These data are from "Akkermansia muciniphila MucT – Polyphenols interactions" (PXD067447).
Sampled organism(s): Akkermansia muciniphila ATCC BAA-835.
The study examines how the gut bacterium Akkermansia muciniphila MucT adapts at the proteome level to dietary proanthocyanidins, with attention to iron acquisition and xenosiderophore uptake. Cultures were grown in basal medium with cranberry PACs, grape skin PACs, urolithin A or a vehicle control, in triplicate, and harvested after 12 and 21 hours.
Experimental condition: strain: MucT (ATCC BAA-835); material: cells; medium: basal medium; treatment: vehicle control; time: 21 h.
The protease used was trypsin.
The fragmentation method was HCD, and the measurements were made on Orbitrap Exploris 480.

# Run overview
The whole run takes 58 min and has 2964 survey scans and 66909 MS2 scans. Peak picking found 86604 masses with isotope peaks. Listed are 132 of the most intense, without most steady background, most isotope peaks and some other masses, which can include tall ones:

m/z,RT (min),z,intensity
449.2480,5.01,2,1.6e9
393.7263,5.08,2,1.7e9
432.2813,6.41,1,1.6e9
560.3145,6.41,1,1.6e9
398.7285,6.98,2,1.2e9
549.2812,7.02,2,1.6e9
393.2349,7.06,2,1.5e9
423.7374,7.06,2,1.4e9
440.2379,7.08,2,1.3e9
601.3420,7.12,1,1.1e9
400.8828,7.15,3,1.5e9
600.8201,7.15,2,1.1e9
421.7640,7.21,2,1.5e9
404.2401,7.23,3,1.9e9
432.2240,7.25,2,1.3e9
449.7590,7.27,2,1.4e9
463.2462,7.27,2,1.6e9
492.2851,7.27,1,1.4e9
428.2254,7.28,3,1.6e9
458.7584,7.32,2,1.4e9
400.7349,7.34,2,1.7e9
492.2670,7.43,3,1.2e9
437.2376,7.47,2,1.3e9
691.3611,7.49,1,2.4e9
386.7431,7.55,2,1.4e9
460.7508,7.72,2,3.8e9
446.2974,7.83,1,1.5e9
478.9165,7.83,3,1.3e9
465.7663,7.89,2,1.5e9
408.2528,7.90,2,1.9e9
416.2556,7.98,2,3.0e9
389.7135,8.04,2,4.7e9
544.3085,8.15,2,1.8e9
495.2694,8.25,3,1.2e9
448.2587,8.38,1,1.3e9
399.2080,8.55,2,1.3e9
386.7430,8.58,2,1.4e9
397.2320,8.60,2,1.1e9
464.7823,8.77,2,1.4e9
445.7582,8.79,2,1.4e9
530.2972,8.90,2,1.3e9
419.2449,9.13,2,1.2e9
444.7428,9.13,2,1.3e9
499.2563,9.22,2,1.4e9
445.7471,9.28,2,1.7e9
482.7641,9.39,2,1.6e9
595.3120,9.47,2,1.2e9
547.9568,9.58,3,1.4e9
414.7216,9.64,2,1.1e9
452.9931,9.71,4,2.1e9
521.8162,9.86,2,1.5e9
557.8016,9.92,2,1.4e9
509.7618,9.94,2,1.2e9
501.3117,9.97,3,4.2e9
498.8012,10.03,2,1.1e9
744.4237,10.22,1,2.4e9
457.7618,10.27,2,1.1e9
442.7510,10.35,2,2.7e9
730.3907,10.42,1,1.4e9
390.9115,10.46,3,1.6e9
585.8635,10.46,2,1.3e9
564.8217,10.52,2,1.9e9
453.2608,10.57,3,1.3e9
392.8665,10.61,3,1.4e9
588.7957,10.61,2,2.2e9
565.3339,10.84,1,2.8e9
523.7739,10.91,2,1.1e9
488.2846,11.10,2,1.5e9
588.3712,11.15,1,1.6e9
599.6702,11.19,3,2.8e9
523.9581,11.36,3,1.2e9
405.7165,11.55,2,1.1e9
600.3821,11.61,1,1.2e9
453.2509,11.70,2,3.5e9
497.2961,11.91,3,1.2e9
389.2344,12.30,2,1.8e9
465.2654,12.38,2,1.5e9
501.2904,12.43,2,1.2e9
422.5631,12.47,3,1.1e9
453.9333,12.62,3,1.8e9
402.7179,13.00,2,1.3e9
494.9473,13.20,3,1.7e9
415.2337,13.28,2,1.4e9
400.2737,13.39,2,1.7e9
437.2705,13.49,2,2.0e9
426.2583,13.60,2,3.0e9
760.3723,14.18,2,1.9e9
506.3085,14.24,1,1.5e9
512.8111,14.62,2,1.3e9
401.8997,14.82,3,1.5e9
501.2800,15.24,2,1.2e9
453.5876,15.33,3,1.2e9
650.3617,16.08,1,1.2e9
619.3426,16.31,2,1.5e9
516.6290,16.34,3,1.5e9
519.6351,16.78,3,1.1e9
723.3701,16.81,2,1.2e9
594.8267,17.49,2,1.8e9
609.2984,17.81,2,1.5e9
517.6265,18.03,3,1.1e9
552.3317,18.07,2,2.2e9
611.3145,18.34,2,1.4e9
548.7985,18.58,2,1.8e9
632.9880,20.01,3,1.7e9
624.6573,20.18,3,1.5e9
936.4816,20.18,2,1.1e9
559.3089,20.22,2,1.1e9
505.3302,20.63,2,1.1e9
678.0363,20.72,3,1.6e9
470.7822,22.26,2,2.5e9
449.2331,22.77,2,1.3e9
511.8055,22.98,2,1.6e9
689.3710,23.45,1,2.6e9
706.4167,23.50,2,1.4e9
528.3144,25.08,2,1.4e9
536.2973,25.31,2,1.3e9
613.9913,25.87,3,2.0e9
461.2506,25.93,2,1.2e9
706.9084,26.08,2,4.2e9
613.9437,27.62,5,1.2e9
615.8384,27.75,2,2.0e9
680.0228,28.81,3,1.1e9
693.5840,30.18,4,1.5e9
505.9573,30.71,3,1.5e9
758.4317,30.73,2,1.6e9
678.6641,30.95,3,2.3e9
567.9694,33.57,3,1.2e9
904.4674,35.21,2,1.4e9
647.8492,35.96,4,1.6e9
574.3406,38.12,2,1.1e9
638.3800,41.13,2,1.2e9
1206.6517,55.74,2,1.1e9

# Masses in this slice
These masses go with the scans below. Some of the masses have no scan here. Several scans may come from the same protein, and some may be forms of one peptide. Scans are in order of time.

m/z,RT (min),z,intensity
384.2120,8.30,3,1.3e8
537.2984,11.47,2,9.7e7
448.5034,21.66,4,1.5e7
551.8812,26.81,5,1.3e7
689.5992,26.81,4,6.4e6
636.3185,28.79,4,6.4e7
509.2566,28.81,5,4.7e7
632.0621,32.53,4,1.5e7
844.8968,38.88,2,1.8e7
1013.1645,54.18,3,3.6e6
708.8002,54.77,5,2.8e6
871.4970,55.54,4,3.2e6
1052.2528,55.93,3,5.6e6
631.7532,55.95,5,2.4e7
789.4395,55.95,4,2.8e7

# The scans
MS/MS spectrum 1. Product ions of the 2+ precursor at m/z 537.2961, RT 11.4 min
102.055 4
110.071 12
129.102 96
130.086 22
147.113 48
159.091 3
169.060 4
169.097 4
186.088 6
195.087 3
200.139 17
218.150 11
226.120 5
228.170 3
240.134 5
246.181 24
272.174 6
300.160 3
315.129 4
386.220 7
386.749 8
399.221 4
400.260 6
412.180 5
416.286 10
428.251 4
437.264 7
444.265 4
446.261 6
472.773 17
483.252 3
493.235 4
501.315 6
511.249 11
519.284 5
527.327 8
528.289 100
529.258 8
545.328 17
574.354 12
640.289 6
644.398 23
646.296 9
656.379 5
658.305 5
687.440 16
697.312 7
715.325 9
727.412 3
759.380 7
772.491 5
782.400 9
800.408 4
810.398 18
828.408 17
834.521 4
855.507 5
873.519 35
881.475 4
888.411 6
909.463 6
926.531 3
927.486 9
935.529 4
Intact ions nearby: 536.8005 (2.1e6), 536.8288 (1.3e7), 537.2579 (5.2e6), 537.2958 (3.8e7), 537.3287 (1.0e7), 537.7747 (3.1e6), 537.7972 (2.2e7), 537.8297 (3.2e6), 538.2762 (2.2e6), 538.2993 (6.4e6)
Putative peptide: EGDKVEGIVK
Probability correct: 0.50
Other candidates: EGDKVEGLVK [0.50]
Protein: 30S ribosomal protein S1 (Amuc_0247, B2UME1)
Ion assignments, taking the likeliest candidate: a1 at 102.055; y1-H2O at 129.102; y1-NH3 at 130.086; y1 at 147.113; b2-H2O at 169.060; y2-H2O at 228.170; y2 at 246.181; y7++ at 386.749; int(VEGI) at 399.221; b4-H2O at 412.180; y4 at 416.286; y8++ at 444.265; y9++ at 472.773; b5-H2O at 511.249; precursor-H2O++ at 528.289; b5 at 529.258; y5 at 545.328; b6-H2O at 640.289; y6 at 644.398; b6 at 658.305; b7-H2O at 697.312; b7 at 715.325; y7 at 772.491; b8-H2O at 810.398; b8 at 828.408; b9-H2O at 909.463; y9-H2O at 926.531
Likely co-fragmented peptide: AKWIKVEAK, 2+, precursor 536.83. Ions: b2 at 200.139; y2 at 218.150; b3 at 386.220; y4 at 446.261; y5 at 574.354; y6 at 687.440; b7 at 855.507; y7 at 873.519

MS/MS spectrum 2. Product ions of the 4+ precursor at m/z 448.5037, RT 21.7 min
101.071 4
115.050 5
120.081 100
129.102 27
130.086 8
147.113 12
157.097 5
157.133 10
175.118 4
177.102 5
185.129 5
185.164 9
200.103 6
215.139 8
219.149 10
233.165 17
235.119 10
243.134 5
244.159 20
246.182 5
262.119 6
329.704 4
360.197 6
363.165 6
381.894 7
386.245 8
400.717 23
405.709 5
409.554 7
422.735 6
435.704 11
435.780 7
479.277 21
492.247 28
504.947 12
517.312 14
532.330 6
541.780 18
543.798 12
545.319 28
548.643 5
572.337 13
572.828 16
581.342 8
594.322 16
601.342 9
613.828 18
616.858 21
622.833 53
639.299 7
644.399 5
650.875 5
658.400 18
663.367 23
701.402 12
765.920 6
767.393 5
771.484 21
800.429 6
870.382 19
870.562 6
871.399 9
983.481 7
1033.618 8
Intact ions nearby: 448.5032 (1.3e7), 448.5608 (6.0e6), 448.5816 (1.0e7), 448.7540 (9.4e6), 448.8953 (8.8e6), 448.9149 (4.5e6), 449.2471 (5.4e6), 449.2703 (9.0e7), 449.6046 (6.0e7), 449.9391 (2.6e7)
Putative peptide: FLETVKEGDKVEGIVK
Probability correct: 0.50
Other candidates: FLETVKEGDKVEGLVK [0.50]
Protein: 30S ribosomal protein S1 (Amuc_0247, B2UME1)
Ion assignments, taking the likeliest candidate: Imm-F at 120.081; y1-H2O at 129.102; y1-NH3 at 130.086; y1 at 147.113; a2 at 233.165; y2 at 246.182; y15+++ at 548.643; y11++ at 601.342; y6 at 644.399; y12++ at 650.875; y13++ at 701.402; y14++ at 765.920
Likely co-fragmented peptide: IAQYVLLGKGGAR, 3+, precursor 449.27. Ions: y1 at 175.118; b2 at 185.129; y4 at 360.197; y7 at 658.400; y8 at 771.484; y10 at 1033.618

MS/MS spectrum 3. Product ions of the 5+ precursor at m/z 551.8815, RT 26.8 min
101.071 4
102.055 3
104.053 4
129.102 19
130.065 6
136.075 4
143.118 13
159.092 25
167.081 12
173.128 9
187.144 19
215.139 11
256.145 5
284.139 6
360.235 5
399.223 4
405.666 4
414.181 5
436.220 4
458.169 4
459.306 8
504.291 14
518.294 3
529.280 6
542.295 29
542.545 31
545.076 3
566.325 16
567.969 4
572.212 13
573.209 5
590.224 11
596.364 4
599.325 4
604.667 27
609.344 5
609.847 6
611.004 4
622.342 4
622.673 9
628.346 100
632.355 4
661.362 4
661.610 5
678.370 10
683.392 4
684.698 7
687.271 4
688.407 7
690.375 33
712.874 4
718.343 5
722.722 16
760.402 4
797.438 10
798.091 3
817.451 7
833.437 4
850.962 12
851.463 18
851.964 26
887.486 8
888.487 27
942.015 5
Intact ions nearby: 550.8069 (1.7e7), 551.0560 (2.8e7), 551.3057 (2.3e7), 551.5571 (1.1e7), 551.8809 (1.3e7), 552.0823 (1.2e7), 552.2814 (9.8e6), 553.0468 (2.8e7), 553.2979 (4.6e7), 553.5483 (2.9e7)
Putative peptide: QMTDNPWADIERKYPINSHVKGR
Probability correct: 0.99
Protein: 30S ribosomal protein S1 (Amuc_0247, B2UME1)
Ion assignments: a1 at 101.071; Imm-E at 102.055; Imm-M at 104.053; Imm-Y at 136.075; Imm-W at 159.092; int(PW-CO) at 256.145; int(PW) at 284.139; y3 at 360.235; y7++ at 399.223; b4-H2O at 458.169; y4 at 459.306; y9++ at 504.291; y14+++ at 566.325; b5-H2O at 572.212; b5 at 590.224; y5 at 596.364; y15+++ at 604.667; y16+++ at 628.346; y6 at 683.392; b6 at 687.271; y17+++ at 690.375; y18+++ at 722.722; y7 at 797.438; y16++ at 942.015

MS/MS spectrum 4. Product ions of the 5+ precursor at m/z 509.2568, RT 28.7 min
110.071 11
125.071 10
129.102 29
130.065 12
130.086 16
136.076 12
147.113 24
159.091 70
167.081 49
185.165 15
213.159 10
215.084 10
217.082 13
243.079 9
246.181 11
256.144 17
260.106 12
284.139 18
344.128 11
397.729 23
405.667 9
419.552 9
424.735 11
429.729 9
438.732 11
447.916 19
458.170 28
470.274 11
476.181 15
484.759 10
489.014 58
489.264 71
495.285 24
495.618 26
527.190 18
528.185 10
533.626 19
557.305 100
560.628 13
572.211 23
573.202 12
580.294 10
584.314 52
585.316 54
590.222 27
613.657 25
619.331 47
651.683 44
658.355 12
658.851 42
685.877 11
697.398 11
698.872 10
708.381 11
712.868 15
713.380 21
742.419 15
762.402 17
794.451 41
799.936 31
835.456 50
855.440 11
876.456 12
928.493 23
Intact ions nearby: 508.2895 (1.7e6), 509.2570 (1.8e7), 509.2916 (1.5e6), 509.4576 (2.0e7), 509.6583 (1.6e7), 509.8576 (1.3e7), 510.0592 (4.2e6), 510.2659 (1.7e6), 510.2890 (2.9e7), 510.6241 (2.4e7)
Relative to scan 3, the neutral mass is about 213.12 Da lighter. Recurring here: scan 3's b5. Shifted by that mass, divided by the ion's charge: that scan's y3 to 147.113 (y1 here), y4 to 246.181 (y2 here), y6 to 470.274 (y4 here), y7 to 584.314 (y5 here), y9++ to 397.729 (y7++ here).
Putative peptide: QMTDNPWADIERKYPINSHVK
Probability correct: 0.99
Protein: 30S ribosomal protein S1 (Amuc_0247, B2UME1)
Ion assignments: Imm-H at 110.071; y1-H2O at 129.102; y1-NH3 at 130.086; Imm-Y at 136.076; y1 at 147.113; Imm-W at 159.091; int(TD) at 217.082; b2-NH3 at 243.079; y2 at 246.181; int(PW-CO) at 256.144; b2 at 260.106; int(PW) at 284.139; b3-NH3 at 344.128; y7++ at 397.729; b4-H2O at 458.170; y4 at 470.274; b4 at 476.181; y12+++ at 495.285; y12+++ 13C at 495.618; y13+++ at 533.626; y14+++ at 557.305; b5-H2O at 572.211; b5-NH3 at 573.202; y5 at 584.314; b5 at 590.222; y15+++ at 619.331; y16+++ at 651.683; y11++ at 685.877; y6 at 697.398; y12++ at 742.419; y7 at 794.451; y13++ at 799.936; y14++ at 835.456; y15++ at 928.493

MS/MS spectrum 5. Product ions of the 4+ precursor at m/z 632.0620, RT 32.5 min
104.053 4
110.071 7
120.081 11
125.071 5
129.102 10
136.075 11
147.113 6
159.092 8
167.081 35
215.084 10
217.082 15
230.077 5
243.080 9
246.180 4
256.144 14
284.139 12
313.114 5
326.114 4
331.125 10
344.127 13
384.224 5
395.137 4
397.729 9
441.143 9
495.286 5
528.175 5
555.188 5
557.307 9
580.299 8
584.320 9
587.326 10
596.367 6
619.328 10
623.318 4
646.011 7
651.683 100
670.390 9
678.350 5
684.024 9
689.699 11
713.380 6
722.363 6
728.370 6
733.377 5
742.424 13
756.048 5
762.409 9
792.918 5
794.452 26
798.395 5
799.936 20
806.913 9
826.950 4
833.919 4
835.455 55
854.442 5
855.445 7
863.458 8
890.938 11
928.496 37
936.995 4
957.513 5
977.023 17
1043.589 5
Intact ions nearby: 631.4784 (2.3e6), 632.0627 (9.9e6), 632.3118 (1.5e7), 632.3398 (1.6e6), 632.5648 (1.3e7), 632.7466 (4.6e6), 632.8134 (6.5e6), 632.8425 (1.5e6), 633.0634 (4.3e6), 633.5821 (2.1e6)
Against scan 4, this peptide measures about 17.03 Da lighter. Recurring here: that scan's y12++, y12+++, y13++, y14++, y14+++, y15++, y15+++ and y16+++. Shifted by that mass: scan 4's b2 to 243.080.
Putative peptide: (-17.03)-QMTDNPWADIERKYPINSHVK
Probability correct: 0.99
Protein: 30S ribosomal protein S1 (Amuc_0247, B2UME1)
Ion assignments: Imm-M at 104.053; Imm-H at 110.071; y1-H2O at 129.102; Imm-Y at 136.075; y1 at 147.113; Imm-W at 159.092; a2 at 215.084; int(TD) at 217.082; int(DN) at 230.077; b2 at 243.080; y2 at 246.180; int(PW-CO) at 256.144; int(PW) at 284.139; int(TDN-H2O) at 313.114; b3-H2O at 326.114; int(TDN) at 331.125; b3 at 344.127; y7++ at 397.729; b4-H2O at 441.143; y12+++ at 495.286; b5-H2O at 555.188; y14+++ at 557.307; y5 at 584.320; y15+++ at 619.328; y16+++ at 651.683; y17+++ at 689.699; y12++ at 742.424; y7 at 794.452; y13++ at 799.936; y14-NH3++ at 826.950; y14++ at 835.455; y15++ at 928.496; y8 at 957.513; y16++ at 977.023

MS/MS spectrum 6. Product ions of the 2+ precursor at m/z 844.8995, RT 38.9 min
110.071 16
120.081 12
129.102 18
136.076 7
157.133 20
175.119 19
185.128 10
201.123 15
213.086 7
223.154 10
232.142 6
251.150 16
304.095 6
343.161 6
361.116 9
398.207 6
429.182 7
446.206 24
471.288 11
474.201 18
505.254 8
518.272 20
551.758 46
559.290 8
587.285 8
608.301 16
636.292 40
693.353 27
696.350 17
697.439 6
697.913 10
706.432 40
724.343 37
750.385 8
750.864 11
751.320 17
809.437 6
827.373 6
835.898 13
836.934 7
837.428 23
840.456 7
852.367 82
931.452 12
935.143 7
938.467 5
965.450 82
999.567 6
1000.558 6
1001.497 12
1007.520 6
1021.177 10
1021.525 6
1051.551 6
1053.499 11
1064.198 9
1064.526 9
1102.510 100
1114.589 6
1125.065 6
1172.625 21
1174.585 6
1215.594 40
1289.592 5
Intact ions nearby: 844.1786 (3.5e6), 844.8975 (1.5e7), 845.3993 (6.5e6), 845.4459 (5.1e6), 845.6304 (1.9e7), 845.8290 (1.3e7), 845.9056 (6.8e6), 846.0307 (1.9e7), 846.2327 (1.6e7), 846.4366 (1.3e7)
Putative peptide: GMDGLLHITDMSWGR
Probability correct: 0.99
Protein: 30S ribosomal protein S1 (Amuc_0247, B2UME1)
Ion assignments: Imm-H at 110.071; y1 at 175.119; int(LH-CO) at 223.154; y2 at 232.142; int(LH) at 251.150; b3 at 304.095; b4 at 361.116; a5 at 446.206; b5 at 474.201; y4 at 505.254; y9++ at 551.758; a6 at 559.290; b6 at 587.285; y10++ at 608.301; y5 at 636.292; y12++ at 693.353; a7 at 696.350; b7 at 724.343; y13++ at 750.864; y6 at 751.320; a8 at 809.437; precursor-H2O++ at 835.898; b8 at 837.428; y7 at 852.367; y8 at 965.450; b10 at 1053.499; y9 at 1102.510; y10 at 1215.594

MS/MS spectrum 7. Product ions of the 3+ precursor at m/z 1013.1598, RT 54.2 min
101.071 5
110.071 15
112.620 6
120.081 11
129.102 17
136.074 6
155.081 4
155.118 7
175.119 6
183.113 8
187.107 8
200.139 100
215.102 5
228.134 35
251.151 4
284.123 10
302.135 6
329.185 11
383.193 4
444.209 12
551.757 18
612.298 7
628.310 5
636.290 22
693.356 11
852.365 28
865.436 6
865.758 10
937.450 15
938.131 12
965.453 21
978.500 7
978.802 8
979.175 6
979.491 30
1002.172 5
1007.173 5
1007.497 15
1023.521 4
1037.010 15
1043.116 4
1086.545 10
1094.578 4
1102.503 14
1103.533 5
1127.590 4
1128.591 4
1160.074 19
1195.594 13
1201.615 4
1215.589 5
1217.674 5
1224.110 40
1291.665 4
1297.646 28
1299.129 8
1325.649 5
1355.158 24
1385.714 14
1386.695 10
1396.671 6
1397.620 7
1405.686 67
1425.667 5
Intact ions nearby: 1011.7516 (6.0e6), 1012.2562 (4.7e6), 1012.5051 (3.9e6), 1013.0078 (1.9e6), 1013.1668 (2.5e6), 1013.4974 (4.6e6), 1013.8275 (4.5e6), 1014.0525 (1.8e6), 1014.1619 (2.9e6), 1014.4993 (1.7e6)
Compared with scan 6, this peptide measures about 1348.67 Da heavier. Shared peaks include that scan's y1, y5, y7, y8, y9, y9++, y10 and y12++.
Putative peptide: NITDFGAFVDLRGMDGLLHITDMSWGR
Probability correct: 0.99
Protein: 30S ribosomal protein S1 (Amuc_0247, B2UME1)
Ion assignments: Imm-H at 110.071; Imm-F at 120.081; y1 at 175.119; int(VD-CO) at 187.107; a2 at 200.139; int(VD) at 215.102; b2 at 228.134; int(LH) at 251.151; b3 at 329.185; b4 at 444.209; y9++ at 551.757; y5 at 636.290; y12++ at 693.356; y7 at 852.365; y25+++ at 937.450; y8 at 965.453; y17++ at 979.491; precursor-H2O+++ at 1007.173; precursor-NH3+++ at 1007.497; b19++ at 1037.010; y19++ at 1086.545; y9 at 1102.503; y20++ at 1160.074; y21++ at 1195.594; b22++ at 1201.615; y10 at 1215.589; y22++ at 1224.110; y23++ at 1297.646; y24++ at 1355.158; y12 at 1385.714; y25-H2O++ at 1396.671; y25++ at 1405.686

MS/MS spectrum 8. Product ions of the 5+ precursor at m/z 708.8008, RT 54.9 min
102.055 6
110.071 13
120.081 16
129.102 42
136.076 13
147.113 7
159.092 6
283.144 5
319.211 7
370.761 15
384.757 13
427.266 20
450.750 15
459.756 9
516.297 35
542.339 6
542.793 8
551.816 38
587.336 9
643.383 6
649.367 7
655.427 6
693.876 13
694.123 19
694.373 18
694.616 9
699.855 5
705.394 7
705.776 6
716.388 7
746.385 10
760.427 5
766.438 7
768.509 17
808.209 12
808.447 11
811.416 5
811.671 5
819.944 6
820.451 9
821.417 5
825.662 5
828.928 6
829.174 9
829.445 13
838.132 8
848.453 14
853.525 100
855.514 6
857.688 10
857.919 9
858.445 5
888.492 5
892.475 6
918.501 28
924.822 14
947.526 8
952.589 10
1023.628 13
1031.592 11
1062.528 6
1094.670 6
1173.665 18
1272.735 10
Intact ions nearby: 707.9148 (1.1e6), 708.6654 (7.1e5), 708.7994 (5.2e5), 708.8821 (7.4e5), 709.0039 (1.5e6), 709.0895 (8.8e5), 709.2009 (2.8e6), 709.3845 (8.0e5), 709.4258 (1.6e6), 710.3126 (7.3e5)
Putative peptide: GRVTKLLPYGAFVELEKGVEGLVHVSELSWVK
Probability correct: 0.90
Protein: 30S ribosomal protein S1 (Amuc_0247, B2UME1)
Ion assignments: Imm-E at 102.055; Imm-H at 110.071; Imm-F at 120.081; y1-H2O at 129.102; Imm-Y at 136.076; y1 at 147.113; Imm-W at 159.092; b6-H2O++ at 319.211; b7++ at 384.757; b5 at 542.339; y9++ at 542.793; b12-H2O++ at 643.383; b6 at 655.427; precursor-NH3^5 at 705.394; b14++ at 766.438; b7 at 768.509; y15++ at 819.944; y15++ 13C at 820.451; y23+++ at 838.132; y7 at 848.453; y24+++ at 892.475; y25+++ at 924.822; y8 at 947.526

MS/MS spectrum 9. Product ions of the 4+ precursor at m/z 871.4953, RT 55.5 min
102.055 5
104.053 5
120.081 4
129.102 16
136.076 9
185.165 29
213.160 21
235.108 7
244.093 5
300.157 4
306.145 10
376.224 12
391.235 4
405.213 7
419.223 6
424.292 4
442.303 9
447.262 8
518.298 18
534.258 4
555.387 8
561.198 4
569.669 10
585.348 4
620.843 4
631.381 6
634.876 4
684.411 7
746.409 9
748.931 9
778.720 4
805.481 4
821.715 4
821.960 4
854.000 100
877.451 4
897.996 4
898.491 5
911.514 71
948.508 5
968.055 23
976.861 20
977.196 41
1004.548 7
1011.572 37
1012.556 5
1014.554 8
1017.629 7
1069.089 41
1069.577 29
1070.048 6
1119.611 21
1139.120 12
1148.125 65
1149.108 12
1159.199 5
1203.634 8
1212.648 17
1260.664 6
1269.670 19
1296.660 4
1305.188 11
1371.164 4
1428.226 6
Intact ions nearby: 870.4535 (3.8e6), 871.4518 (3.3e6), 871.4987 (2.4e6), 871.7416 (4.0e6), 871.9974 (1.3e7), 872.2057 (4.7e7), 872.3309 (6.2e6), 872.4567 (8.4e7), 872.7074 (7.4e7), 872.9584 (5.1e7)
Putative peptide: VTKLLPYGAFVELEKGVEGLVHVSELSWVKR
Probability correct: 0.60
Protein: 30S ribosomal protein S1 (Amuc_0247, B2UME1), if the peptide is right
Ion assignments: Imm-E at 102.055; Imm-F at 120.081; Imm-Y at 136.076; b4-H2O at 424.292; b4 at 442.303; b5 at 555.387; y10++ at 620.843; y16++ at 897.996; y16++ 13C at 898.491; y26+++ at 976.861; y26+++ 13C at 977.196; y8 at 1004.548; y27+++ at 1014.554; y20-NH3++ at 1139.120

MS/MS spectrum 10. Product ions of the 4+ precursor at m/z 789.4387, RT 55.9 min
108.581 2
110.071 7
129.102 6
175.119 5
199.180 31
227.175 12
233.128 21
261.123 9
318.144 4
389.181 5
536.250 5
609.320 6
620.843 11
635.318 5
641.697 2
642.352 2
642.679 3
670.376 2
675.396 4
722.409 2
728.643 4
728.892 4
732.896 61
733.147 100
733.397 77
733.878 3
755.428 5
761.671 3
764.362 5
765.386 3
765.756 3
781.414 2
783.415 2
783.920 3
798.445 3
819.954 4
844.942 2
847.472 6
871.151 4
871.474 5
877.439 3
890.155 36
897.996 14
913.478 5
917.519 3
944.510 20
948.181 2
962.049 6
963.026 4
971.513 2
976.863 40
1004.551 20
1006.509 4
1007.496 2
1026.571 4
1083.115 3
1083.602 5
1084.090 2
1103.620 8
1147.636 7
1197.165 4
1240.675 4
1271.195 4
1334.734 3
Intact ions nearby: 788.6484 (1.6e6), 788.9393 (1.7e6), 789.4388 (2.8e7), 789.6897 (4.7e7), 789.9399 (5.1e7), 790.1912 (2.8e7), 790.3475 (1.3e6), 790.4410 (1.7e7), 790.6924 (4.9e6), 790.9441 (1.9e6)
Putative peptide: LLPYGAFVELEKGVEGLVHVSELSWVKR
Probability correct: 0.99
Protein: 30S ribosomal protein S1 (Amuc_0247, B2UME1)
Ion assignments: Imm-H at 110.071; y1 at 175.119; a2 at 199.180; b2 at 227.175; int(PY-CO) at 233.128; int(PY) at 261.123; int(PYG) at 318.144; int(PYGA) at 389.181; int(PYGAF) at 536.250; y10++ at 620.843; int(PYGAFV) at 635.318; y17+++ at 641.697; y11++ at 670.376; y5 at 675.396; y19+++ at 722.409; y26++++ at 732.896; y26++++ 13C at 733.147; y26++++ 13C2 at 733.397; y13++ at 755.428; y21+++ at 798.445; y14++ at 819.954; y22+++ at 847.472; y23+++ at 871.151; y24+++ at 890.155; y16++ at 897.996; y7 at 917.519; y25+++ at 944.510; y17++ at 962.049; y26+++ at 976.863; y8 at 1004.551; b19++ at 1026.571; y19++ at 1083.115; b10 at 1103.620; y20++ at 1147.636; y21++ at 1197.165; y10 at 1240.675; y24++ at 1334.734

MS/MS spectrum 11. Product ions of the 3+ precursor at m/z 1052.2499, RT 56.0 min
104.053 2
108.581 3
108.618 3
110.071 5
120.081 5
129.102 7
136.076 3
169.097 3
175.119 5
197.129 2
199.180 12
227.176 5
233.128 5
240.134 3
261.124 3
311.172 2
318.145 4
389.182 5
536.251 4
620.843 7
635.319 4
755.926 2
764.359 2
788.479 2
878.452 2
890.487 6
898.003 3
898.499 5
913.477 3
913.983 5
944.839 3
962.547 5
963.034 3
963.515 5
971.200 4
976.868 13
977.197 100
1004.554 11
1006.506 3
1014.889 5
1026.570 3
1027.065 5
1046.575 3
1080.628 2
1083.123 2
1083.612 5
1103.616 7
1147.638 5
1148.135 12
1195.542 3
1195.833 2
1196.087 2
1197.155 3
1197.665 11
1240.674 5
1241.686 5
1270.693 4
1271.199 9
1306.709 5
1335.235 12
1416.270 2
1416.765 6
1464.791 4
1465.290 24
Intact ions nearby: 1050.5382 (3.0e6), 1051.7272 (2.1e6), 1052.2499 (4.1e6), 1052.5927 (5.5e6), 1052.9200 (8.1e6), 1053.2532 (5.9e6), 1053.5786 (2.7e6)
The same neutral mass as scan 10, in a different charge state and at about the same time. Recurring here: scan 10's y1, y8, y10, y10++, y16++, y19++, y20++ and y21++.
Putative peptide: LLPYGAFVELEKGVEGLVHVSELSWVKR
Probability correct: 0.90
Protein: 30S ribosomal protein S1 (Amuc_0247, B2UME1)
Ion assignments: Imm-H at 110.071; Imm-F at 120.081; Imm-Y at 136.076; y1 at 175.119; a2 at 199.180; b2 at 227.176; int(PYG) at 318.145; int(PYGA) at 389.182; int(PYGAF) at 536.251; y10++ at 620.843; int(PYGAFV) at 635.319; y6 at 788.479; y16++ at 898.003; y16++ 13C at 898.499; y8 at 1004.554; b19++ at 1026.570; b19++ 13C at 1027.065; precursor-NH3+++ at 1046.575; y19++ at 1083.123; b10 at 1103.616; y20++ at 1147.638; y21++ at 1197.155; y10 at 1240.674; y10 13C at 1241.686; y22++ at 1270.693; y22++ 13C at 1271.199; y25++ at 1416.270; y25++ 13C at 1416.765; y26++ at 1464.791

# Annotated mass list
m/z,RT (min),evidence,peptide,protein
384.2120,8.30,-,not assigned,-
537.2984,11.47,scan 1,EGDKVEGIVK (I or L uncertain),30S ribosomal protein S1 (B2UME1)
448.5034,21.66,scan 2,FLETVKEGDKVEGIVK (I or L uncertain),30S ribosomal protein S1 (B2UME1)
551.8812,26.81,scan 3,QMTDNPWADIERKYPINSHVKGR,30S ribosomal protein S1 (B2UME1)
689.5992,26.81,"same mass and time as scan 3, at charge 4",QMTDNPWADIERKYPINSHVKGR,30S ribosomal protein S1 (B2UME1)
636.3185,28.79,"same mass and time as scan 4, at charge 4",QMTDNPWADIERKYPINSHVK,30S ribosomal protein S1 (B2UME1)
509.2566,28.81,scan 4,QMTDNPWADIERKYPINSHVK,30S ribosomal protein S1 (B2UME1)
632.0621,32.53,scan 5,(-17.03)-QMTDNPWADIERKYPINSHVK,30S ribosomal protein S1 (B2UME1)
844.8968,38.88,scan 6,GMDGLLHITDMSWGR,30S ribosomal protein S1 (B2UME1)
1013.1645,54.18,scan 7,NITDFGAFVDLRGMDGLLHITDMSWGR,30S ribosomal protein S1 (B2UME1)
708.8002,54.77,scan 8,GRVTKLLPYGAFVELEKGVEGLVHVSELSWVK,30S ribosomal protein S1 (B2UME1)
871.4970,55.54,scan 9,VTKLLPYGAFVELEKGVEGLVHVSELSWVKR (uncertain),"30S ribosomal protein S1 (B2UME1), if the peptide is right"
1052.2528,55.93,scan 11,LLPYGAFVELEKGVEGLVHVSELSWVKR,30S ribosomal protein S1 (B2UME1)
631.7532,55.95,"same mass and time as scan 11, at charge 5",LLPYGAFVELEKGVEGLVHVSELSWVKR,30S ribosomal protein S1 (B2UME1)
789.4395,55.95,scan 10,LLPYGAFVELEKGVEGLVHVSELSWVKR,30S ribosomal protein S1 (B2UME1)

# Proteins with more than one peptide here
- Scans 1, 2, 3, 4, 5, 6, 7, 8, 10 and 11: 8 peptides of 30S ribosomal protein S1 (Amuc_0247, B2UME1). These scans cover residues 179-221 and 255-308 of its 562 residues. Scan 9 may belong here too.